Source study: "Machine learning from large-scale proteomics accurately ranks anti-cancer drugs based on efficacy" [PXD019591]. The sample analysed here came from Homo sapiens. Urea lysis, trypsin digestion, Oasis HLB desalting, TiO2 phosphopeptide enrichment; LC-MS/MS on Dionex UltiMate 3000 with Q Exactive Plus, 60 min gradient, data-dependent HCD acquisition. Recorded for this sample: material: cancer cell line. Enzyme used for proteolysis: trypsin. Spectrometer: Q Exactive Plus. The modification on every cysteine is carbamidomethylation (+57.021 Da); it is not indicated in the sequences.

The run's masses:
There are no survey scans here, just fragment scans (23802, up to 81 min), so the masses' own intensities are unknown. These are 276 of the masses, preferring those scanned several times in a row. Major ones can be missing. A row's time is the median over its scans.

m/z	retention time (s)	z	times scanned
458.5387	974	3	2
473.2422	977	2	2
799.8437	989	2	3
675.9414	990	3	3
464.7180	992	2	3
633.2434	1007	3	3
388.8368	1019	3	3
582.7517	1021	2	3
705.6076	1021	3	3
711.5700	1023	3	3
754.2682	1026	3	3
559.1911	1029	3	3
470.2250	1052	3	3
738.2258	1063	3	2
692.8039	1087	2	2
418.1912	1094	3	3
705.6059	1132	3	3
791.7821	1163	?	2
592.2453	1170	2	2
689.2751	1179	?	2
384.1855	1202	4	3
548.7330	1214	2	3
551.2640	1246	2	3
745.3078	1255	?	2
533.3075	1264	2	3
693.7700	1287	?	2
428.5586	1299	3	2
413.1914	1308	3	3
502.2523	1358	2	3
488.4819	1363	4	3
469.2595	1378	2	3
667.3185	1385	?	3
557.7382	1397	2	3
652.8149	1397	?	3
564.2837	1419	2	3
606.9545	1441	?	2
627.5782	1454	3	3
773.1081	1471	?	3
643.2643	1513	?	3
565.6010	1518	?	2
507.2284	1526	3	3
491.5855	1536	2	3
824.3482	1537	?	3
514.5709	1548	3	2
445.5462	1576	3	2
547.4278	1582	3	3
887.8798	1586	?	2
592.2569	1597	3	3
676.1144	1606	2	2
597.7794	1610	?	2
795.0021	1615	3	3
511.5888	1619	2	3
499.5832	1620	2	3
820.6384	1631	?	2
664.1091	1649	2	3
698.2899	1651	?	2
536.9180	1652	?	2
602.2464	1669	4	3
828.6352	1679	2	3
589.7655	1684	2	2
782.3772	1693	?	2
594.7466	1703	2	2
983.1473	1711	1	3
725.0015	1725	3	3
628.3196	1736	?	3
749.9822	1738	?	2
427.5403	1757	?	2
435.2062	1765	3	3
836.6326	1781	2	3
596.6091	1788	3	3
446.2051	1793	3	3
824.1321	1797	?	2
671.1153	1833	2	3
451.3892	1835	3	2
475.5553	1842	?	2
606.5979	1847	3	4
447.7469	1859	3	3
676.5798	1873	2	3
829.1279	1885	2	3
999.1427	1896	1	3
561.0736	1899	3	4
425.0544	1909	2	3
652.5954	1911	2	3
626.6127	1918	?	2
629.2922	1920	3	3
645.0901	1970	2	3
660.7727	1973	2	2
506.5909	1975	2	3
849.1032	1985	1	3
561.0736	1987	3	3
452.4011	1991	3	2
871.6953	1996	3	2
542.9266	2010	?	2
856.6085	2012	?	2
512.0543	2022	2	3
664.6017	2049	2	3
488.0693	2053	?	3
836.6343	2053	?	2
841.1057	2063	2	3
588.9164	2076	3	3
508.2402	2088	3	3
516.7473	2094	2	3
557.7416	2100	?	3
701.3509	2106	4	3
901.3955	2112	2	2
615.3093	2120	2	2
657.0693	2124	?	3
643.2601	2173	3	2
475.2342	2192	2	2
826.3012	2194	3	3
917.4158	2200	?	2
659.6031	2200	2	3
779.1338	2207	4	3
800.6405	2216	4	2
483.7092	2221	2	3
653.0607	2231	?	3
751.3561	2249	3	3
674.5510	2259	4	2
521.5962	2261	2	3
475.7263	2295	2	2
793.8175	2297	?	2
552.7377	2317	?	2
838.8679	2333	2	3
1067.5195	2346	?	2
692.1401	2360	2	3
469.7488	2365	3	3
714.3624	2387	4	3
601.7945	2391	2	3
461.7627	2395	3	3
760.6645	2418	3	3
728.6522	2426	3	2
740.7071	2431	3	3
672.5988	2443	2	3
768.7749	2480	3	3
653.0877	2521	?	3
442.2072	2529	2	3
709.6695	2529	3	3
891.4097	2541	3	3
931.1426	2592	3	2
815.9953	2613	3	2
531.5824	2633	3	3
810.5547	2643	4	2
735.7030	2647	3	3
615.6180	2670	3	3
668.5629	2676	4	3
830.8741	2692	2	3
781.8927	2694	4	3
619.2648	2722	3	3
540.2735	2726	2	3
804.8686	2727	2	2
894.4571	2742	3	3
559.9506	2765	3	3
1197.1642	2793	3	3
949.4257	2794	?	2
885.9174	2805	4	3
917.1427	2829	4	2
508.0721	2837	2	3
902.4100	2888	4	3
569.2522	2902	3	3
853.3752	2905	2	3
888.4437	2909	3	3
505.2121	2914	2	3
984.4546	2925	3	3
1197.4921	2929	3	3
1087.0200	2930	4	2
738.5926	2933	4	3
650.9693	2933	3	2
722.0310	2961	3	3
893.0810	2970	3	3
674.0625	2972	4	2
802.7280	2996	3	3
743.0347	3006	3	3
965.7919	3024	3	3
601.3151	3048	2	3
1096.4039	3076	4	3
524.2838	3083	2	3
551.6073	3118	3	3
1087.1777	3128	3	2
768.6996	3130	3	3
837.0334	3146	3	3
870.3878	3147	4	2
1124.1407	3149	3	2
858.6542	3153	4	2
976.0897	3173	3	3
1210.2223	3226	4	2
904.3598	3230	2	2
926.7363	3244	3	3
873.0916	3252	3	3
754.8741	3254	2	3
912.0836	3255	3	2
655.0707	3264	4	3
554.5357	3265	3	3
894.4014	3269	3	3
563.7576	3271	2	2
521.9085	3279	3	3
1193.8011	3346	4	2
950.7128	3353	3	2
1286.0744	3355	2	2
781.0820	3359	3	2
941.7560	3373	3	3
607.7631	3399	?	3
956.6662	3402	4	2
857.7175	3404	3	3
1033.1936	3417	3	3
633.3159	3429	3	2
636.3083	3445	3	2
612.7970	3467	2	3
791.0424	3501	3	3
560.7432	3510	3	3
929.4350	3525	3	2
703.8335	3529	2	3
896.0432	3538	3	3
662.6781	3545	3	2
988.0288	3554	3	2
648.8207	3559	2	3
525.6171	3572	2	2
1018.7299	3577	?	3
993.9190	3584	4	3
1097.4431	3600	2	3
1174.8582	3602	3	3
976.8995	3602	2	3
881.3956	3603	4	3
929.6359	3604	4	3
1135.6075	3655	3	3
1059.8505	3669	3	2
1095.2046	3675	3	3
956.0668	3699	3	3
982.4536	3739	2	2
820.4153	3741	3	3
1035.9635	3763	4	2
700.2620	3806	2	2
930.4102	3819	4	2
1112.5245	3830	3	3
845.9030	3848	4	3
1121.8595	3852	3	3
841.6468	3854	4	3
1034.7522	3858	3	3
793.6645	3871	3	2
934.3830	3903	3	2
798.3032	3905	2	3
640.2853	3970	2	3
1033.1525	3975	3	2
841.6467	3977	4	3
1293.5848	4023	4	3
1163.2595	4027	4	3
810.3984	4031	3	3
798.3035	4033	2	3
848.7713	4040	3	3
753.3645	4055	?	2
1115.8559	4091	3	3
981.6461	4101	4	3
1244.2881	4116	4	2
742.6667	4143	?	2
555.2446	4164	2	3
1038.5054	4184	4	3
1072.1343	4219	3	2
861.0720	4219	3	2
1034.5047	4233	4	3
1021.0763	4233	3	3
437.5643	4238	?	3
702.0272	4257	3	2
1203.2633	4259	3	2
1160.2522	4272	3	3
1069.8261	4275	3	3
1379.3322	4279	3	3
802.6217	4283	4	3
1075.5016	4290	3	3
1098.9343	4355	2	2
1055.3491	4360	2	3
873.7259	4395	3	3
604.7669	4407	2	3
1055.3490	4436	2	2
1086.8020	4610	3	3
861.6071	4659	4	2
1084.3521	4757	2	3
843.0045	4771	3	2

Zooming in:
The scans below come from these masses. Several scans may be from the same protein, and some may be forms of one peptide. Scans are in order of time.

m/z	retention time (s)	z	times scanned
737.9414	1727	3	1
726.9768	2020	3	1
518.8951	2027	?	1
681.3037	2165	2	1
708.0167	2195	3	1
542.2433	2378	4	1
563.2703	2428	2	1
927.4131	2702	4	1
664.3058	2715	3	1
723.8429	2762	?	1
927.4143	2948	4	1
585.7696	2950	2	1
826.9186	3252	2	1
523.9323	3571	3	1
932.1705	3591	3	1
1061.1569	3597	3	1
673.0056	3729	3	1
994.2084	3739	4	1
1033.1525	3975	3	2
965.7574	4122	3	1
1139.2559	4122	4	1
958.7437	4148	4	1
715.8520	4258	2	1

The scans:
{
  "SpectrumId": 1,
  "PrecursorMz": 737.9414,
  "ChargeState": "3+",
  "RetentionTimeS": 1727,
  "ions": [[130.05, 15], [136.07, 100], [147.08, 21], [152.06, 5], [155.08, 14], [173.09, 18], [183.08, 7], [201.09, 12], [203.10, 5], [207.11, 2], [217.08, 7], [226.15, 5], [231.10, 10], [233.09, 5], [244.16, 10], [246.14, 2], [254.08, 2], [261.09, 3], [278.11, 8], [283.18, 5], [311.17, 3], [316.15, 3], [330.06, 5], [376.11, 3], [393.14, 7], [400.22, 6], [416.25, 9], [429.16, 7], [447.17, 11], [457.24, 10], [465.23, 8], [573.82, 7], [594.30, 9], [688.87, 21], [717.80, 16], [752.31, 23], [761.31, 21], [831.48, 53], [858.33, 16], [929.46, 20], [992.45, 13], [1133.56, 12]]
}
Sequence: EAYNDSS[+79.9663]DEESSSHHGPGVQ (leaning) / EAYNDS[+79.9663]SDEESSSHHGPGVQ (doubtful)
The doubt is over which residue is modified.
From: DnaJ homolog subfamily A member 2 (DNAJA2, O60884), if the peptide is right
Annotated peaks for the first candidate: 147.08 y(1); 246.14 y(2); 400.22 y(4); 457.24 y(5); 594.30 y(6); 992.45 y(10); 201.09 b(2); 130.05 y(1)-NH3; 717.80 y(14)-H3PO4(2+); 761.31 y(15)-H3PO4(2+); 183.08 b(2)-H2O; 173.09 a(2); 155.08 int GP; 217.08 int ES; 278.11 int YN; 311.17 int GPGV; 393.14 int YND; 136.07 Imm-Y

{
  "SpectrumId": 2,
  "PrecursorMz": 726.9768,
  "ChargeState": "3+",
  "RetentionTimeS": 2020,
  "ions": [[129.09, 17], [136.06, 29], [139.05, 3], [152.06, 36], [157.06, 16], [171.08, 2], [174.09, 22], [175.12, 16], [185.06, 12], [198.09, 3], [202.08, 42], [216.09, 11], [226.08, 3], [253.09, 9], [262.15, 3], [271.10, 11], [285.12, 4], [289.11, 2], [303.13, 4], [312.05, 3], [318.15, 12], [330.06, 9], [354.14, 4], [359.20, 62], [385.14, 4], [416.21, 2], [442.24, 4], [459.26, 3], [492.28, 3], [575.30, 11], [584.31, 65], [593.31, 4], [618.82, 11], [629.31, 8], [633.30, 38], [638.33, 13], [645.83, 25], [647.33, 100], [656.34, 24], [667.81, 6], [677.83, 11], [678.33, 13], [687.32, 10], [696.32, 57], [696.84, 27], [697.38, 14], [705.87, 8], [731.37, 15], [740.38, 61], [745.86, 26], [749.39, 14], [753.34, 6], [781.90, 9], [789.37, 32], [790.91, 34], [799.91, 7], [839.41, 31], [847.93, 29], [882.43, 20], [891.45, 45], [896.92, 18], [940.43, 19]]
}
Sequence: NSSNTSVGS[+79.9663]PSNT[+79.9663]IGRTPSR (doubtful) / NSSNTSVGS[+79.9663]PS[+79.9663]NTIGRTPSR (doubtful) / NSSNTS[+79.9663]VGSPSNTIGRT[+79.9663]PSR (doubtful) / NSSNT[+79.9663]SVGSPSNTIGRT[+79.9663]PSR (doubtful)
The doubt is over which residue is modified.
From: CLIP-associating protein 1 (CLASP1, Q7Z460)
Annotated peaks for the first candidate: 175.12 y(1); 262.15 y(2); 359.20 y(3); 633.30 y(11)(2+); 202.08 b(2); 289.11 b(3); 442.24 y(4)-H2O; 656.34 y(6)-NH3; 492.28 y(9)-H3PO4(2+); 584.31 y(11)-H3PO4(2+); 667.81 y(12)-H3PO4(2+); 696.32 y(13)-H3PO4(2+); 745.86 y(14)-H3PO4(2+); 789.37 y(15)-H3PO4(2+); 896.92 y(17)-H3PO4(2+); 940.43 y(18)-H3PO4(2+); 185.06 b(2)-NH3; 271.10 b(3)-H2O; 385.14 b(4)-H2O; 174.09 a(2); 285.12 int SNT-H2O; 303.13 int SNT

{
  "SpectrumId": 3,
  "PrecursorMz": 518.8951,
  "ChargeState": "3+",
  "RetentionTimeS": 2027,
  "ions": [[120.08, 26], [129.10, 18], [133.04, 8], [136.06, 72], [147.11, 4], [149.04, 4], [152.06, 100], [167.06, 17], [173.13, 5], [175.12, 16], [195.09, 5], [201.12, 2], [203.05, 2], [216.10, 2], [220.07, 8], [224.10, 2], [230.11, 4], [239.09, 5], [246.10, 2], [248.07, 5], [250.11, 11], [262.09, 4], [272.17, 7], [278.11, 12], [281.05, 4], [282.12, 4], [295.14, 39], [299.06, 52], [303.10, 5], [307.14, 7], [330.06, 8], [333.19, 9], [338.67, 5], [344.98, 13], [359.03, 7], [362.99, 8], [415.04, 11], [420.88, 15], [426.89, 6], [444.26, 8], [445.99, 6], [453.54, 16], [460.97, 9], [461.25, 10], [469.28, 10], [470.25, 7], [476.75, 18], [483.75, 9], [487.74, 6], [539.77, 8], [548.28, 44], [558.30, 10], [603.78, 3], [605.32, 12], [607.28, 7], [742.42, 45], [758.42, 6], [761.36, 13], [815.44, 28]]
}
Sequence: none found

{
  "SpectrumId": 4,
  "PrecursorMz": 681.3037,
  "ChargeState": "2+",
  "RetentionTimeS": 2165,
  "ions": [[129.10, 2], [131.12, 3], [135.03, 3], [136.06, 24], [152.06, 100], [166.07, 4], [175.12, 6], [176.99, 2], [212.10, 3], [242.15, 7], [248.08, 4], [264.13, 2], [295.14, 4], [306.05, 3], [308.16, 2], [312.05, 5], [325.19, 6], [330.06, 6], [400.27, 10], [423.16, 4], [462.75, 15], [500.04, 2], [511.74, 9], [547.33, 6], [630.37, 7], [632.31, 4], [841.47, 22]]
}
Sequence: LQT[+79.9663]PNT[+79.9663]FPKR (confident)
From: Nucleolar and coiled-body phosphoprotein 1 (NOLC1, Q14978)
Annotated peaks: 175.12 y(1); 400.27 y(3); 547.33 y(4); 242.15 b(2); 423.16 b(3); 630.37 y(5)-H3PO4; 841.47 y(7)-H3PO4; 511.74 y(8)-H3PO4(2+); 325.19 b(3)-H3PO4; 632.31 prec-H3PO4(2+)

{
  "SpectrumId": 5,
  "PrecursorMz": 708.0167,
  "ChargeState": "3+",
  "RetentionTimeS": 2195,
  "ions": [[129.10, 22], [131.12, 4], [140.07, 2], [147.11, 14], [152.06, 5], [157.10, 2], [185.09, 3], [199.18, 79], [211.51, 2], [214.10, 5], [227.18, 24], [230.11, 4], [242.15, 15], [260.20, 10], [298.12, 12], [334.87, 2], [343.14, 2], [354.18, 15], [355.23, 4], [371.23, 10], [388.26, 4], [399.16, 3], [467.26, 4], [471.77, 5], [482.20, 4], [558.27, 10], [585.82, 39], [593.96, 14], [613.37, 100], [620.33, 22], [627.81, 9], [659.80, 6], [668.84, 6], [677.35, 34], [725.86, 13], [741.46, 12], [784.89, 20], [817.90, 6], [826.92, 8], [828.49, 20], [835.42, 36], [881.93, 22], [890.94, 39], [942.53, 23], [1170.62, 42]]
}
Sequence: LLQTTNNS[+79.9663]PMNSKPQQIK (confident)
From: GTP-binding protein 1 (GTPBP1, O00178)
Annotated peaks: 147.11 y(1); 260.20 y(2); 388.26 y(3); 613.37 y(5); 741.46 y(6); 371.23 y(6)(2+); 828.49 y(7); 942.53 y(8); 471.77 y(8)(2+); 1170.62 y(10); 585.82 y(10)(2+); 227.18 b(2); 355.23 b(3); 129.10 y(1)-H2O; 620.33 y(11)-H3PO4(2+); 677.35 y(12)-H3PO4(2+); 784.89 y(14)-H3PO4(2+); 835.42 y(15)-H3PO4(2+); 199.18 a(2); 230.11 int QT; 242.15 int LQ; 354.18 int PQQ; 467.26 int PQQI; 558.27 int PMNSK

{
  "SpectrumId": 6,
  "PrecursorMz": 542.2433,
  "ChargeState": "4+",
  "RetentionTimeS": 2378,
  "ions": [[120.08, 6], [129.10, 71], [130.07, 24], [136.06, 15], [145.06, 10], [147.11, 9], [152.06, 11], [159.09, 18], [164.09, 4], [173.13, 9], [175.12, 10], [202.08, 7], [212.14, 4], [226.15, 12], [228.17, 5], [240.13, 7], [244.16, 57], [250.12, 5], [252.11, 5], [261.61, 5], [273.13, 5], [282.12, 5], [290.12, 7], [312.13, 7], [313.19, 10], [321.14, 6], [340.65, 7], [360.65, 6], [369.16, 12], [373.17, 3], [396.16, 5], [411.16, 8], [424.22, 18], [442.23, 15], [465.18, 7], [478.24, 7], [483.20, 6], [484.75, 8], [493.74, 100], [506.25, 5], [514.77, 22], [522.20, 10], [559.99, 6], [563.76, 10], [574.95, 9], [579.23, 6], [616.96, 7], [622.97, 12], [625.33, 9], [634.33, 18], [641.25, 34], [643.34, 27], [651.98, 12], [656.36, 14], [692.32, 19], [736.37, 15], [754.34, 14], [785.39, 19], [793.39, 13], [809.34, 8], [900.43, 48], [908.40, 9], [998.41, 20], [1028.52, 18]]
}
Sequence: GGSGSHNWGTVKDELTES[+79.9663]PK (confident)
From: SERPINE1 mRNA-binding protein 1 (SERBP1, Q8NC51)
Annotated peaks: 147.11 y(1); 244.16 y(2); 411.16 y(3); 641.25 y(5); 754.34 y(6); 998.41 y(8); 563.76 y(9)(2+); 692.32 y(12)(2+); 202.08 b(3); 483.20 b(6); 129.10 y(1)-H2O; 226.15 y(2)-H2O; 313.19 y(3)-H3PO4; 442.23 y(4)-H3PO4; 522.20 y(4)-H2O; 656.36 y(6)-H3PO4; 369.16 y(6)-NH3(2+); 900.43 y(8)-H3PO4; 1028.52 y(9)-H3PO4; 514.77 y(9)-H3PO4(2+); 643.34 y(12)-H3PO4(2+); 736.37 y(13)-H3PO4(2+); 793.39 y(14)-H3PO4(2+); 465.18 b(6)-H2O; 579.23 b(7)-H2O; 290.12 b(7)-H2O(2+); 145.06 int GS; 228.17 int VK; 252.11 int HN; 282.12 int GSH; 373.17 int KDE; 396.16 int GSHN; 159.09 Imm-W

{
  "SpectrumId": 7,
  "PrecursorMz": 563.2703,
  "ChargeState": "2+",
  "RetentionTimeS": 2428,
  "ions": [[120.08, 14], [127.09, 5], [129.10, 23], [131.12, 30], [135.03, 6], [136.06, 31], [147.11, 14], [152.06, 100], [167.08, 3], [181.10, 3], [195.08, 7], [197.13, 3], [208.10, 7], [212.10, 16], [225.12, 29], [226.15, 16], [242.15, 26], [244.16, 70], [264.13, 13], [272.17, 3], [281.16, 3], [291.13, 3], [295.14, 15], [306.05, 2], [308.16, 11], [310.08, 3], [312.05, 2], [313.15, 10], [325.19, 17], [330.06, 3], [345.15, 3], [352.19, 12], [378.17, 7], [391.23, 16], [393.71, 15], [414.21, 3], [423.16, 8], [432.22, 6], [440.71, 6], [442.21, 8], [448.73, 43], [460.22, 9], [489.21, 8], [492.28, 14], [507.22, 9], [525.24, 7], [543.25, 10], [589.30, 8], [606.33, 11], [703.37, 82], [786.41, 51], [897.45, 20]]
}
Sequence: LQT[+79.9663]PNTFPK (confident)
From: Nucleolar and coiled-body phosphoprotein 1 (NOLC1, Q14978)
Annotated peaks: 147.11 y(1); 244.16 y(2); 391.23 y(3); 492.28 y(4); 606.33 y(5); 703.37 y(6); 352.19 y(6)(2+); 242.15 b(2); 423.16 b(3); 129.10 y(1)-H2O; 226.15 y(2)-H2O; 589.30 y(5)-NH3; 786.41 y(7)-H3PO4; 393.71 y(7)-H3PO4(2+); 225.12 b(2)-NH3; 325.19 b(3)-H3PO4; 212.10 int PN; 295.14 int PNT-H2O; 310.08 int QT[+79.9663]; 313.15 int PNT; 460.22 int PNTF; 120.08 Imm-F

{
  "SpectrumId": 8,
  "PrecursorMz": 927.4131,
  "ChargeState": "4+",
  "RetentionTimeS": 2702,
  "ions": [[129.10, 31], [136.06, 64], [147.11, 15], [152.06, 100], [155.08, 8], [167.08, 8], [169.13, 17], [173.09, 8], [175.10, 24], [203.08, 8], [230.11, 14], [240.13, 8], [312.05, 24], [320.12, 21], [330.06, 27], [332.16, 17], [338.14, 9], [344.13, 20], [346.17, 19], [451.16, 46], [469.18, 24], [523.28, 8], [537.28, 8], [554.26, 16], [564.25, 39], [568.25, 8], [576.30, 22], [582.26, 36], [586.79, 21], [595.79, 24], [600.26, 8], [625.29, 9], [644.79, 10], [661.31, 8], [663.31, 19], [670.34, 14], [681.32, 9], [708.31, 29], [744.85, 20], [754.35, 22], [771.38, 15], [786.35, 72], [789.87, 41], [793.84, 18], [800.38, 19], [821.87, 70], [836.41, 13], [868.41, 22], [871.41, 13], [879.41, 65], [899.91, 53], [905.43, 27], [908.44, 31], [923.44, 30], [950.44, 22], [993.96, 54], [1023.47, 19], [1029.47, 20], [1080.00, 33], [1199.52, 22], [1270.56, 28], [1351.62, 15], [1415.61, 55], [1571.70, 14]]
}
Sequence: EAGSGPARQS[+79.9663]PVAMETASTGVAGVSSAM[+15.9949]DHTFSTTSK (leaning) / EAGS[+79.9663]GPARQSPVAMETASTGVAGVSSAM[+15.9949]DHTFSTTSK (doubtful)
The doubt is over which residue is modified.
From: Reticulon-1 (RTN1, Q16799)
Annotated peaks for the first candidate: 147.11 y(1); 523.28 y(5); 670.34 y(6); 771.38 y(7); 908.44 y(8); 1023.47 y(9); 1415.61 y(13); 708.31 y(13)(2+); 1571.70 y(15); 786.35 y(15)(2+); 821.87 y(16)(2+); 871.41 y(17)(2+); 899.91 y(18)(2+); 950.44 y(19)(2+); 993.96 y(20)(2+); 1029.47 y(21)(2+); 1080.00 y(22)(2+); 644.79 b(13)(2+); 129.10 y(1)-H2O; 754.35 y(7)-NH3; 1351.62 y(13)-CH4SO; 789.87 y(16)-CH4SO(2+); 836.41 b(9)-H2O; 923.44 b(10)-H3PO4; 1199.52 b(12)-H2O; 600.26 b(12)-H2O(2+); 1270.56 b(13)-H2O; 595.79 b(13)-H3PO4(2+); 661.31 b(14)-H3PO4(2+); 173.09 a(2); 230.11 a(3); 155.08 int GP; 203.08 int AM

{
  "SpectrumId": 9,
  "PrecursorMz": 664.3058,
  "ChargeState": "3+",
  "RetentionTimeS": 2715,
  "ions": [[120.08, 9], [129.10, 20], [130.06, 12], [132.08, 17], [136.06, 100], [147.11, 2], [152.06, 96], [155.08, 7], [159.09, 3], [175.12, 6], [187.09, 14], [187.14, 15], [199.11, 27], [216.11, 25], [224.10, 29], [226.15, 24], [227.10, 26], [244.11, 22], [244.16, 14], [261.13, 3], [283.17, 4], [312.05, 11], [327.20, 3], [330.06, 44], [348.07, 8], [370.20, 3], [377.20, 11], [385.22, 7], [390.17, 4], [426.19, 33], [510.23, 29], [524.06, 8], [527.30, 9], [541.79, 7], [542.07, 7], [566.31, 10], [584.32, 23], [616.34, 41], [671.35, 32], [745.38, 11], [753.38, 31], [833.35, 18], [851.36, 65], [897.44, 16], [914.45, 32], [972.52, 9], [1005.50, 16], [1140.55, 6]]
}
Sequence: GWSGPKPGFPEPTNNT[+79.9663]PK (fairly confident)
From: Double-stranded RNA-binding protein Staufen homolog 2 (STAU2, Q9NUL3)
Annotated peaks: 147.11 y(1); 244.16 y(2); 851.36 y(7); 426.19 y(7)(2+); 244.11 b(2); 914.45 b(9); 1140.55 b(11); 129.10 y(1)-H2O; 226.15 y(2)-H2O; 327.20 y(3)-H3PO4; 753.38 y(7)-H3PO4; 833.35 y(7)-H2O; 377.20 y(7)-H3PO4(2+); 216.11 a(2); 283.17 int GPK; 527.30 int PKPGF; 120.08 Imm-F; 159.09 Imm-W

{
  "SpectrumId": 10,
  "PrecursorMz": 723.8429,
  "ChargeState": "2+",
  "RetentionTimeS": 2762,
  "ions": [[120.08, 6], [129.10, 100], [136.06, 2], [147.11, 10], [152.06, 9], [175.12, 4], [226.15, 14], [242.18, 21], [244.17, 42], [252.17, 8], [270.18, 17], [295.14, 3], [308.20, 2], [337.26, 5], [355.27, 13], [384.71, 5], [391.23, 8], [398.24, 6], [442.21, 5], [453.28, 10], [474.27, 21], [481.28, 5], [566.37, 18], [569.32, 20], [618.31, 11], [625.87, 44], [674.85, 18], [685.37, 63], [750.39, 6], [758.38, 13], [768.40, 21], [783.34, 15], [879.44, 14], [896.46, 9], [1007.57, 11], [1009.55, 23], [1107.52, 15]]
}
Against scan 7, this peptide measures about 321.15 Da heavier. Shared peaks include that scan's y(1), y(2) and y(3).
Sequence: IKLQT[+79.9663]PNT[+79.9663]FPK (confident)
From: Nucleolar and coiled-body phosphoprotein 1 (NOLC1, Q14978)
Annotated peaks: 147.11 y(1); 244.17 y(2); 391.23 y(3); 783.34 y(6); 242.18 b(2); 355.27 b(3); 129.10 y(1)-H2O; 226.15 y(2)-H2O; 474.27 y(4)-H3PO4; 685.37 y(6)-H3PO4; 1107.52 y(9)-H3PO4; 618.31 y(10)-H3PO4(2+); 337.26 b(3)-H2O; 566.37 b(5)-H3PO4; 674.85 prec-H3PO4(2+); 120.08 Imm-F

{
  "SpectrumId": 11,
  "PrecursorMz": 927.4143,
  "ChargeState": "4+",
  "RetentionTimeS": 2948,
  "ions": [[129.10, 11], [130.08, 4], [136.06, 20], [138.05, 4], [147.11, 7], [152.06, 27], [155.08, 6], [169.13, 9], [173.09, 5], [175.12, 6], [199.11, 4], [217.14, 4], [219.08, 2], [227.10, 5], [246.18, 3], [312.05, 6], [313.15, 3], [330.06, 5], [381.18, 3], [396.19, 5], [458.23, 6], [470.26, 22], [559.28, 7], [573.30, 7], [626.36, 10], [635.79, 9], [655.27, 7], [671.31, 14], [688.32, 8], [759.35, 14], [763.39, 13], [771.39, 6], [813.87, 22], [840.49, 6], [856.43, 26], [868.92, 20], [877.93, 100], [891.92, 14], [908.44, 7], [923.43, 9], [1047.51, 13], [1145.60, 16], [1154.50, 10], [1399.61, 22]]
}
Sequence: EAGSGPARQS[+79.9663]PVAM[+15.9949]ETASTGVAGVSSAMDHTFSTTSK (tentative) / EAGS[+79.9663]GPARQSPVAM[+15.9949]ETASTGVAGVSSAMDHTFSTTSK (doubtful)
The doubt is over which residue is modified.
From: Reticulon-1 (RTN1, Q16799), if the peptide is right
Annotated peaks for the first candidate: 147.11 y(1); 771.39 y(7); 908.44 y(8); 1154.50 y(10); 1399.61 y(13); 813.87 y(16)(2+); 891.92 y(18)(2+); 129.10 y(1)-H2O; 130.08 y(1)-NH3; 923.43 b(10)-H3PO4; 173.09 a(2); 313.15 int SGPA

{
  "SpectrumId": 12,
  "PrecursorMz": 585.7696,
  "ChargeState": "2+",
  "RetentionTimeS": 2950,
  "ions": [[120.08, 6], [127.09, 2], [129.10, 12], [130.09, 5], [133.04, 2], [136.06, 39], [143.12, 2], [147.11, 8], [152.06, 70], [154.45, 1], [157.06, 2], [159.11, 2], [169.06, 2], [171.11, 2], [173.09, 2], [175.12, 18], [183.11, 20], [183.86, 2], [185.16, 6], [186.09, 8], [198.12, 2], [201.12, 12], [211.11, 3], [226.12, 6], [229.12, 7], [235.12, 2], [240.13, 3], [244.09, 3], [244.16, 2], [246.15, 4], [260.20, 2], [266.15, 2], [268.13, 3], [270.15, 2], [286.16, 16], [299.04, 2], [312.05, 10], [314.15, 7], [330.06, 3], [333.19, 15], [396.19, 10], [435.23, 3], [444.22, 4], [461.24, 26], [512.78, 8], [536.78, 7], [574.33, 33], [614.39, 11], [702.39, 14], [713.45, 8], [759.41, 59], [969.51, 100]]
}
Sequence: MS[+79.9663]LGQLQSAR (confident)
From: LIM and cysteine-rich domains protein 1 (LMCD1, Q9NZU5)
Annotated peaks: 175.12 y(1); 246.15 y(2); 333.19 y(3); 461.24 y(4); 574.33 y(5); 702.39 y(6); 759.41 y(7); 299.04 b(2); 444.22 y(4)-NH3; 314.15 b(3)-H3PO4; 536.78 prec-H3PO4(2+)

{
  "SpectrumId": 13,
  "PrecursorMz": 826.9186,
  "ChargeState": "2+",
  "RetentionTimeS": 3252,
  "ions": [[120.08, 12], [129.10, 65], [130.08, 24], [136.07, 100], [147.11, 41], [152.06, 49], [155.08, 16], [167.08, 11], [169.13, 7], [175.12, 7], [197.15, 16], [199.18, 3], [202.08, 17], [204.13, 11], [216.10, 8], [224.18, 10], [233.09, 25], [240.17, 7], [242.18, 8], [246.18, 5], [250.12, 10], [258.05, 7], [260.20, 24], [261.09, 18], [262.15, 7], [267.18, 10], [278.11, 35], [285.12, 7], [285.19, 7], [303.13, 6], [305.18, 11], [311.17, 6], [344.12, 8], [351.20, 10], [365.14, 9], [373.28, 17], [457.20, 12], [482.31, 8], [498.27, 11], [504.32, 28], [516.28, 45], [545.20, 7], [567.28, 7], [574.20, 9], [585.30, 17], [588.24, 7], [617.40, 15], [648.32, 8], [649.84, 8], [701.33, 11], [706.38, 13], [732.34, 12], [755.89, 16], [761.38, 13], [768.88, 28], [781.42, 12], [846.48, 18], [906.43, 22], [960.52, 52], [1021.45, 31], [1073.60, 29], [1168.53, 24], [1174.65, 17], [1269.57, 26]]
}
Sequence: YNSNTLNNDIMLIK (confident)
From: Serine protease 1 (PRSS1, P00760, Bos taurus), a common contaminant
Annotated peaks: 147.11 y(1); 260.20 y(2); 373.28 y(3); 504.32 y(4); 617.40 y(5); 960.52 y(8); 1073.60 y(9); 1174.65 y(10); 278.11 b(2); 365.14 b(3); 129.10 y(1)-H2O; 130.08 y(1)-NH3; 242.18 y(2)-H2O; 261.09 b(2)-NH3; 250.12 a(2); 285.12 int SNT-H2O; 303.13 int SNT; 344.12 int NND; 457.20 int LNND; 136.07 Imm-Y

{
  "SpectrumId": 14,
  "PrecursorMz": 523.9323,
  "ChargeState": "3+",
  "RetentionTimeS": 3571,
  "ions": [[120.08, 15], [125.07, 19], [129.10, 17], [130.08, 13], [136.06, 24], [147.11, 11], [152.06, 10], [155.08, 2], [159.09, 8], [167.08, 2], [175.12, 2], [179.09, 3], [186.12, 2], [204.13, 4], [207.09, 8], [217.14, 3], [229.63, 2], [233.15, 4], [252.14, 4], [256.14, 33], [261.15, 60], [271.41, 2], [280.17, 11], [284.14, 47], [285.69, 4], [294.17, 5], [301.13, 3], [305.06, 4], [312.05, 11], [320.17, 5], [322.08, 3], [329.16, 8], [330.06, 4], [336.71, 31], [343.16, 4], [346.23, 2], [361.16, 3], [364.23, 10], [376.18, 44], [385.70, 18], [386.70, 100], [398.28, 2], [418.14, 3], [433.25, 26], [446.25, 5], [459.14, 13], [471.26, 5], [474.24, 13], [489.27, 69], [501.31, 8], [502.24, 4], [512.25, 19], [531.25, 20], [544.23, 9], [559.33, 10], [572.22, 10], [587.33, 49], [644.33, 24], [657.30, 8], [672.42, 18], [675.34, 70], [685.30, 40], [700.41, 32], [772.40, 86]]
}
Sequence: LLHS[+79.9663]PGLPWLDGGK (confident)
From: Endothelial transcription factor GATA-2 (GATA2, P23769)
Annotated peaks: 147.11 y(1); 204.13 y(2); 261.15 y(3); 376.18 y(4); 489.27 y(5); 675.34 y(6); 772.40 y(7); 386.70 y(7)(2+); 364.23 b(3); 685.30 b(6); 343.16 b(6)(2+); 129.10 y(1)-H2O; 186.12 y(2)-H2O; 471.26 y(5)-H2O; 346.23 b(3)-H2O; 433.25 b(4)-H3PO4; 587.33 b(6)-H3PO4; 294.17 b(6)-H3PO4(2+); 700.41 b(7)-H3PO4; 155.08 int PG; 256.14 int PW-CO; 284.14 int PW; 305.06 int HS[+79.9663]; 322.08 int S[+79.9663]PG; 459.14 int HS[+79.9663]PG; 512.25 int PWLD; 159.09 Imm-W

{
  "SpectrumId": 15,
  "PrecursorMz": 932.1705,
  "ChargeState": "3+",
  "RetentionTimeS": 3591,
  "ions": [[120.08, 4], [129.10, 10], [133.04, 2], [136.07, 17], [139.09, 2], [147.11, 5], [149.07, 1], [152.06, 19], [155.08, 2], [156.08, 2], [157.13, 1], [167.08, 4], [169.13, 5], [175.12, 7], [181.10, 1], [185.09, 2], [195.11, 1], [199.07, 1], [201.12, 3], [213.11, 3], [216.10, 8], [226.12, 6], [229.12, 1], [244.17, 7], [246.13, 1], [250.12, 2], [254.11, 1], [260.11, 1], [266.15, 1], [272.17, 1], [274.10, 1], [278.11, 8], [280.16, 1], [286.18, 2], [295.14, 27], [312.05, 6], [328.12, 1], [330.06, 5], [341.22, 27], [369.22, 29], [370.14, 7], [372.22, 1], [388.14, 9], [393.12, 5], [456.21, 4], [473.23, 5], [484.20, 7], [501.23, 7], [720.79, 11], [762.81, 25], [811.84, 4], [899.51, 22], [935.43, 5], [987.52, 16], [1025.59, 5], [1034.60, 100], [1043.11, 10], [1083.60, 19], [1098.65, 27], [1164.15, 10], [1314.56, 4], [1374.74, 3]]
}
Sequence: GDTNIKPILQVINIRPITTGNS[+79.9663]PPR (leaning) / GDTNIKPILQVINIRPITT[+79.9663]GNSPPR (doubtful) / GDTNIKPILQVINIRPIT[+79.9663]TGNSPPR (doubtful)
The doubt is over which residue is modified.
From: Replication protein A 70 kDa DNA-binding subunit (RPA1, P27694)
Annotated peaks for the first candidate: 175.12 y(1); 272.17 y(2); 369.22 y(3); 1083.60 y(19)(2+); 274.10 b(3); 388.14 b(4); 501.23 b(5); 1034.60 y(19)-H3PO4(2+); 1098.65 y(20)-H3PO4(2+); 370.14 b(4)-H2O; 484.20 b(5)-NH3; 473.23 a(5); 899.51 prec-H3PO4(3+); 195.11 int PP; 216.10 int TN; 341.22 int LQV

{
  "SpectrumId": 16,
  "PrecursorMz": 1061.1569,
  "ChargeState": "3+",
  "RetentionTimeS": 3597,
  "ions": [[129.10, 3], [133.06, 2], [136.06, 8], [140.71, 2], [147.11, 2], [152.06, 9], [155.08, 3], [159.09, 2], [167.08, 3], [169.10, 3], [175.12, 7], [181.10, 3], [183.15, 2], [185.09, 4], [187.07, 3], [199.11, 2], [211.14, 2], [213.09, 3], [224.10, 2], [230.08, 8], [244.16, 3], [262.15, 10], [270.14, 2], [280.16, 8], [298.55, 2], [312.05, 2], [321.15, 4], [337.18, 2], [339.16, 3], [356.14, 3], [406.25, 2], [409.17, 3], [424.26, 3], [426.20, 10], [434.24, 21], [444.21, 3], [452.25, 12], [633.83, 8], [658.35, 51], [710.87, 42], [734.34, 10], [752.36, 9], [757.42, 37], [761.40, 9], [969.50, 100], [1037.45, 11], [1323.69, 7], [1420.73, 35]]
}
Sequence: EN[+0.9840]GHVT[+79.9663]ISESPEELGTPGPSLPDVPGIESR (fairly confident)
From: Reticulon-1 (RTN1, Q16799)
Annotated peaks: 175.12 y(1); 262.15 y(2); 658.35 y(6); 757.42 y(7); 969.50 y(9); 633.83 y(12)(2+); 1323.69 y(13); 1420.73 y(14); 710.87 y(14)(2+); 761.40 y(15)(2+); 734.34 b(7)-H3PO4; 1037.45 b(10)-H3PO4; 155.08 int PG; 167.08 int SP-H2O; 181.10 int TP-H2O; 183.15 int LP-CO; 185.09 int SP; 199.11 int TP; 211.14 int LP; 213.09 int PD; 339.16 int PGPS; 356.14 int PEE; 452.25 int PGPSL

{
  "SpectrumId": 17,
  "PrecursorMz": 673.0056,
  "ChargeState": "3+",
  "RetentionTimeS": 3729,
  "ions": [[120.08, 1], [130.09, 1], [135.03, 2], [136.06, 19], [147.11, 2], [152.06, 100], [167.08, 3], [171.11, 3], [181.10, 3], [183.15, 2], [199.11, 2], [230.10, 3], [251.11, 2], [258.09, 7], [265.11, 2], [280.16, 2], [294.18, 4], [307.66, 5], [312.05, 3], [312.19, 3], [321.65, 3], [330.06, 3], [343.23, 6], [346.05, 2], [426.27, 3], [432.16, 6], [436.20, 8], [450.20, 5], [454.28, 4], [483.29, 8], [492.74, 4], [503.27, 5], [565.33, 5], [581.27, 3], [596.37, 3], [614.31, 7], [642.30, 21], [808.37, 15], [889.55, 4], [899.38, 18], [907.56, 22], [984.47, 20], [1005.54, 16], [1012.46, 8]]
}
Sequence: DRCPLPCIPTLIGT[+79.9663]PVK (confident)
From: Rac GTPase-activating protein 1 (RACGAP1, Q9H0H5)
Annotated peaks: 147.11 y(1); 343.23 y(3); 581.27 y(5); 1005.54 y(9); 503.27 y(9)(2+); 432.16 b(3); 265.11 b(4)(2+); 642.30 b(5); 321.65 b(5)(2+); 899.38 b(7); 450.20 b(7)(2+); 1012.46 b(8); 130.09 y(1)-NH3; 426.27 y(4)-H3PO4; 483.29 y(5)-H3PO4; 596.37 y(6)-H3PO4; 907.56 y(9)-H3PO4; 454.28 y(9)-H3PO4(2+); 614.31 a(5); 984.47 a(8); 294.18 int IPT-H2O; 312.19 int IPT

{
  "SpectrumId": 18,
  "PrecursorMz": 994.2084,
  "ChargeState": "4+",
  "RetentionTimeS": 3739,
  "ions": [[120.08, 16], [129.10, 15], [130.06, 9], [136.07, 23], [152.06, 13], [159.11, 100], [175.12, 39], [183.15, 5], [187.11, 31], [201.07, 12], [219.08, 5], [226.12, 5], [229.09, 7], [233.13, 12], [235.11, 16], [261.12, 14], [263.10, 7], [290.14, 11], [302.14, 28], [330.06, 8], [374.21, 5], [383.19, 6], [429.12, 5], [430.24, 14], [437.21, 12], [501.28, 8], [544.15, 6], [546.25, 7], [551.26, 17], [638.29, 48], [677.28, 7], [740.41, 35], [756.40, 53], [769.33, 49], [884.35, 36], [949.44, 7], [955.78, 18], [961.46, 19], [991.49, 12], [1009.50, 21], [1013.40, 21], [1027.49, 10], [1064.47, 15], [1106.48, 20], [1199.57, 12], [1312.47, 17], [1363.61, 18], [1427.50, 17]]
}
Sequence: YPLGDGCSTLLADVLQTHNAAFQEHGAPSS[+79.9663]PGTAPASR (leaning) / YPLGDGCSTLLADVLQTHNAAFQEHGAPS[+79.9663]SPGTAPASR (doubtful)
The doubt is over which residue is modified.
From: Membrane-associated phosphatidylinositol transfer protein 2 (PITPNM2, Q9BZ72)
Annotated peaks for the first candidate: 175.12 y(1); 430.24 y(4); 501.28 y(5); 756.40 y(8); 261.12 b(2); 374.21 b(3); 546.25 b(5); 1064.47 b(10); 1363.61 b(13); 1009.50 y(11)-H3PO4; 233.13 a(2); 226.12 int GAP; 383.19 int PLGD; 120.08 Imm-F

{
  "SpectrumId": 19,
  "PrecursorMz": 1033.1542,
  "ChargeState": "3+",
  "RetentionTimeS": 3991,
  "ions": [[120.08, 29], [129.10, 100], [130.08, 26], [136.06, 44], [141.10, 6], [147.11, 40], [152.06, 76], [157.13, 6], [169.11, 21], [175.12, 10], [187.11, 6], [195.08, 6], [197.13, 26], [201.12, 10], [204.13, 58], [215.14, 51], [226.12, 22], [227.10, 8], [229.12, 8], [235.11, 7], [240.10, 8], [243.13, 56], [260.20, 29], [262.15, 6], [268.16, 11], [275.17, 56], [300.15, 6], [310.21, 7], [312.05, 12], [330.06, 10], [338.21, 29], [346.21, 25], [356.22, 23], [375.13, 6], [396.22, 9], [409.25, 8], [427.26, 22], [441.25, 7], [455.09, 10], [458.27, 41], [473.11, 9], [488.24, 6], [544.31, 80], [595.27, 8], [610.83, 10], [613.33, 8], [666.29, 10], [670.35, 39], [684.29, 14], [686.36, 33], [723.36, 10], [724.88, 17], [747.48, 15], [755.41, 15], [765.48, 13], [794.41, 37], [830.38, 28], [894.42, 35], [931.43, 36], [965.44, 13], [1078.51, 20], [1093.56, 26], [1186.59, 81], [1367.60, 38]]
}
Sequence: ELLAKPIGPDDAIDALSSDFTCGS[+79.9663]PTAAGK (confident)
From: a variant or close relative of Calpastatin (CAST, P20810)
Annotated peaks: 147.11 y(1); 204.13 y(2); 275.17 y(3); 346.21 y(4); 544.31 y(6); 243.13 b(2); 356.22 b(3); 427.26 b(4); 765.48 b(7); 610.83 b(12)(2+); 724.88 b(14)(2+); 129.10 y(1)-H2O; 130.08 y(1)-NH3; 187.11 y(2)-NH3; 613.33 y(7)-H3PO4; 670.35 y(8)-H3PO4; 830.38 y(9)-H3PO4; 931.43 y(10)-H3PO4; 1367.60 y(14)-H3PO4; 684.29 y(14)-H3PO4(2+); 338.21 b(3)-H2O; 409.25 b(4)-H2O; 747.48 b(7)-H2O; 215.14 a(2); 201.12 int LS; 229.12 int ID; 268.16 int PIG; 300.15 int DAI; 595.27 int PIGPDD; 120.08 Imm-F

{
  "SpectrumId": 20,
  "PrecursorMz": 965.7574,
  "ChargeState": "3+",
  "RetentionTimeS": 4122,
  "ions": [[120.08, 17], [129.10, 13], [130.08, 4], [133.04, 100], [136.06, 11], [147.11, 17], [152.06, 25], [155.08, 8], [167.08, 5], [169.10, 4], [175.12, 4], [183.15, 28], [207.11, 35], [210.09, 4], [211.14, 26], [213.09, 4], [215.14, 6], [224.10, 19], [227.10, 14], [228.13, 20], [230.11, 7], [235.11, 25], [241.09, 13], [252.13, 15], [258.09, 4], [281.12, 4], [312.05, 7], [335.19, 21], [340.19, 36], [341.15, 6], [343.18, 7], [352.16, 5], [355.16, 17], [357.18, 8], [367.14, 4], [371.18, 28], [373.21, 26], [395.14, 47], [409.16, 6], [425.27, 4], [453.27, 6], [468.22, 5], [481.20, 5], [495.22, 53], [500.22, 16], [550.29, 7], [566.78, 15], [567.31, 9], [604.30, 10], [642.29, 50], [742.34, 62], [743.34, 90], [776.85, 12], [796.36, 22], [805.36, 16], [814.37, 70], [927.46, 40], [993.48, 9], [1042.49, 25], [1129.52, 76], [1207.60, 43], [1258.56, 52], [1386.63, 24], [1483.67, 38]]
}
Sequence: SFCPIELNINGS[+79.9663]PGAESDLATFCTSK (confident)
From: Histone-lysine N-methyltransferase SETD2 (SETD2, Q9BYW2)
Annotated peaks: 147.11 y(1); 335.19 y(3); 495.22 y(4); 642.29 y(5); 743.34 y(6); 814.37 y(7); 927.46 y(8); 1042.49 y(9); 1129.52 y(10); 1258.56 y(11); 1386.63 y(13); 1483.67 y(14); 742.34 y(14)(2+); 235.11 b(2); 395.14 b(3); 129.10 y(1)-H2O; 130.08 y(1)-NH3; 796.36 y(7)-H2O; 776.85 y(15)-H3PO4(2+); 805.36 y(16)-H3PO4(2+); 207.11 a(2); 155.08 int PG; 183.15 int PI-CO; 211.14 int PI; 228.13 int LN; 258.09 int CP; 340.19 int PIE; 355.16 int PGAE; 357.18 int ELN; 371.18 int CPI; 409.16 int TFC; 453.27 int PIEL; 500.22 int CPIE; 567.31 int PIELN; 120.08 Imm-F; 133.04 Imm-C(cam)

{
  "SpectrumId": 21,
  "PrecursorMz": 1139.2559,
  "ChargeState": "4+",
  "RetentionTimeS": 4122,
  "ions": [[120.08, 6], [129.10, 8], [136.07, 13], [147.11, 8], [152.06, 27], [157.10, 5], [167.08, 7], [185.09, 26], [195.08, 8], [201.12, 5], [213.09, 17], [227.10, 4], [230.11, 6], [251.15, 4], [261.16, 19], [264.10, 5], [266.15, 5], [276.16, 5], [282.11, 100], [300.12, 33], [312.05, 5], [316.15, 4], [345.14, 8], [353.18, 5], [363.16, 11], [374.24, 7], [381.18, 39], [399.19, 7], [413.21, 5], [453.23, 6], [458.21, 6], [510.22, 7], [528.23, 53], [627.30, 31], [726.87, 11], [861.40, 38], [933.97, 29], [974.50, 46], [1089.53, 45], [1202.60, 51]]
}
Sequence: DPSVEVTQDLIDES[+79.9663]EEERFEEMPETSHLIDLPTCELNK (leaning) / DPSVEVT[+79.9663]QDLIDESEEERFEEMPETSHLIDLPTCELNK (doubtful)
The doubt is over which residue is modified.
From: Serine/threonine-protein phosphatase 4 regulatory subunit 3B (PPP4R3B, Q5MIZ7)
Annotated peaks for the first candidate: 147.11 y(1); 261.16 y(2); 374.24 y(3); 974.50 y(8); 1089.53 y(9); 1202.60 y(10); 726.87 y(12)(2+); 933.97 y(16)(2+); 213.09 b(2); 300.12 b(3); 399.19 b(4); 528.23 b(5); 627.30 b(6); 129.10 y(1)-H2O; 195.08 b(2)-H2O; 282.11 b(3)-H2O; 381.18 b(4)-H2O; 510.22 b(5)-H2O; 185.09 a(2); 201.12 int VT; 227.10 int PE; 230.11 int TQ; 251.15 int HL; 316.15 int SVE; 345.14 int TQD; 120.08 Imm-F

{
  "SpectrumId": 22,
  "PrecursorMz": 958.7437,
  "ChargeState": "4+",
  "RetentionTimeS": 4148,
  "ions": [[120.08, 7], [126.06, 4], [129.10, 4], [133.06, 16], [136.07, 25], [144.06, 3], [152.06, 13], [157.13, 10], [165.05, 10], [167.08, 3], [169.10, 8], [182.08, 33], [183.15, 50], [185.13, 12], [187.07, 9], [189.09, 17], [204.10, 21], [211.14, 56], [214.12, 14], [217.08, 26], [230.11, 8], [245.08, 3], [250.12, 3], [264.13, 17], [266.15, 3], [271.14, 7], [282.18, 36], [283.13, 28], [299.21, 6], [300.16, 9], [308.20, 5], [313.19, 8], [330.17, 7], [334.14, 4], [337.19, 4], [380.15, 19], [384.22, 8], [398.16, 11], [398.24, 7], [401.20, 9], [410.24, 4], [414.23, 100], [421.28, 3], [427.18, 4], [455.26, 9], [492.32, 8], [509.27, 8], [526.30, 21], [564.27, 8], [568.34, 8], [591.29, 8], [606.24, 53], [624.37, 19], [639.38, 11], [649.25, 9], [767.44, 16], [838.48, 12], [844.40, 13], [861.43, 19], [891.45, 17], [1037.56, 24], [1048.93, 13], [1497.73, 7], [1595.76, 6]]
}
Sequence: AAALQALQAQAPTS[+79.9663]PPPPPPPLKAEQEEEGLPLPLAN (leaning) / AAALQALQAQAPT[+79.9663]SPPPPPPPLKAEQEEEGLPLPLAN (doubtful)
The doubt is over which residue is modified.
From: Zinc finger protein 579 (ZNF579, Q8NAF0)
Annotated peaks for the first candidate: 133.06 y(1); 204.10 y(2); 414.23 y(4); 624.37 y(6); 1497.73 y(28)(2+); 214.12 b(3); 455.26 b(5); 526.30 b(6); 639.38 b(7); 767.44 b(8); 838.48 b(9); 1037.56 b(11); 187.07 y(2)-NH3; 300.16 y(3)-NH3; 509.27 b(6)-NH3; 271.14 int AQA; 282.18 int PLA; 308.20 int PPL; 313.19 int ALQ; 384.22 int AALQ; 421.28 int LPLP; 492.32 int PLPLA

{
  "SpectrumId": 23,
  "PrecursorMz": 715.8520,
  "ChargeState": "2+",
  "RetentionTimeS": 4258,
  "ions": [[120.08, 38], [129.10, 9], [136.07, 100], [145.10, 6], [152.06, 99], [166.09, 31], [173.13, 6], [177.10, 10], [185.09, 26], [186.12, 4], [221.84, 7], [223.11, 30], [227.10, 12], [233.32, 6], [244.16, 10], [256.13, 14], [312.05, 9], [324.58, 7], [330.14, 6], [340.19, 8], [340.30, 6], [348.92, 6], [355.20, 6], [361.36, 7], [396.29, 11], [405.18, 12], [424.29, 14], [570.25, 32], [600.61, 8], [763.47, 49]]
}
Sequence: KLS[+79.9663]LPEIPSYGF (fairly confident)
From: Cas scaffolding protein family member 4 (CASS4, Q9NQ75)
Annotated peaks: 166.09 y(1); 223.11 y(2); 570.25 y(5); 424.29 b(4)-H3PO4; 763.47 b(7)-H3PO4; 340.19 int LPE; 405.18 int PSYG; 120.08 Imm-F

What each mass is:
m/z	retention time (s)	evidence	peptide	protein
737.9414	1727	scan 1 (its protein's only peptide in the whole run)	EAYNDSS[+79.9663]DEESSSHHGPGVQ (uncertain)	DNAJA2, if the peptide is right (rests on one peptide)
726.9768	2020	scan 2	NSSNTSVGS[+79.9663]PSNT[+79.9663]IGRTPSR (site uncertain)	CLASP1
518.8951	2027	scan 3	unknown	-
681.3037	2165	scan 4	LQT[+79.9663]PNT[+79.9663]FPKR	NOLC1
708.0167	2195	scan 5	LLQTTNNS[+79.9663]PMNSKPQQIK	GTPBP1
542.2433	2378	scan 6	GGSGSHNWGTVKDELTES[+79.9663]PK	SERBP1
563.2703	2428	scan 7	LQT[+79.9663]PNTFPK	NOLC1
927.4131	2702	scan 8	EAGSGPARQS[+79.9663]PVAMETASTGVAGVSSAM[+15.9949]DHTFSTTSK (site uncertain)	RTN1
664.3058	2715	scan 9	GWSGPKPGFPEPTNNT[+79.9663]PK	STAU2
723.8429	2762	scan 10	IKLQT[+79.9663]PNT[+79.9663]FPK	NOLC1
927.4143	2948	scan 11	EAGSGPARQS[+79.9663]PVAM[+15.9949]ETASTGVAGVSSAMDHTFSTTSK (only a guess)	RTN1, if the peptide is right
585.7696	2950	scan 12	MS[+79.9663]LGQLQSAR	LMCD1
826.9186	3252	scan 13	YNSNTLNNDIMLIK	PRSS1 of Bos taurus, a contaminant
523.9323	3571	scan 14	LLHS[+79.9663]PGLPWLDGGK	GATA2
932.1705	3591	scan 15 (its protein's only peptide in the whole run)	GDTNIKPILQVINIRPITTGNS[+79.9663]PPR (site uncertain)	RPA1 (rests on one peptide)
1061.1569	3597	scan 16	EN[+0.9840]GHVT[+79.9663]ISESPEELGTPGPSLPDVPGIESR	RTN1
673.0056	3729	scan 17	DRCPLPCIPTLIGT[+79.9663]PVK	RACGAP1
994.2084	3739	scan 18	YPLGDGCSTLLADVLQTHNAAFQEHGAPSS[+79.9663]PGTAPASR (site uncertain)	PITPNM2
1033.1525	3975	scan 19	ELLAKPIGPDDAIDALSSDFTCGS[+79.9663]PTAAGK	a variant or close relative of CAST
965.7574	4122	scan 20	SFCPIELNINGS[+79.9663]PGAESDLATFCTSK	SETD2
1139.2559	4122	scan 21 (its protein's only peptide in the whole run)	DPSVEVTQDLIDES[+79.9663]EEERFEEMPETSHLIDLPTCELNK (site uncertain)	PPP4R3B (rests on one peptide)
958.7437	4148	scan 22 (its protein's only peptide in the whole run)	AAALQALQAQAPTS[+79.9663]PPPPPPPLKAEQEEEGLPLPLAN (site uncertain)	ZNF579 (rests on one peptide)
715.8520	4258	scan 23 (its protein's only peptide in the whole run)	KLS[+79.9663]LPEIPSYGF	CASS4 (rests on one peptide)

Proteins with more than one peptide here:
- Scans 4, 7 and 10: 3 peptides of Nucleolar and coiled-body phosphoprotein 1 (NOLC1, Q14978). These scans cover residues 603-614 of its 699 residues.
- Scans 8 and 16: 2 peptides of Reticulon-1 (RTN1, Q16799). These scans cover residues 62-98 and 130-159 of its 776 residues. Scan 11 may belong here too.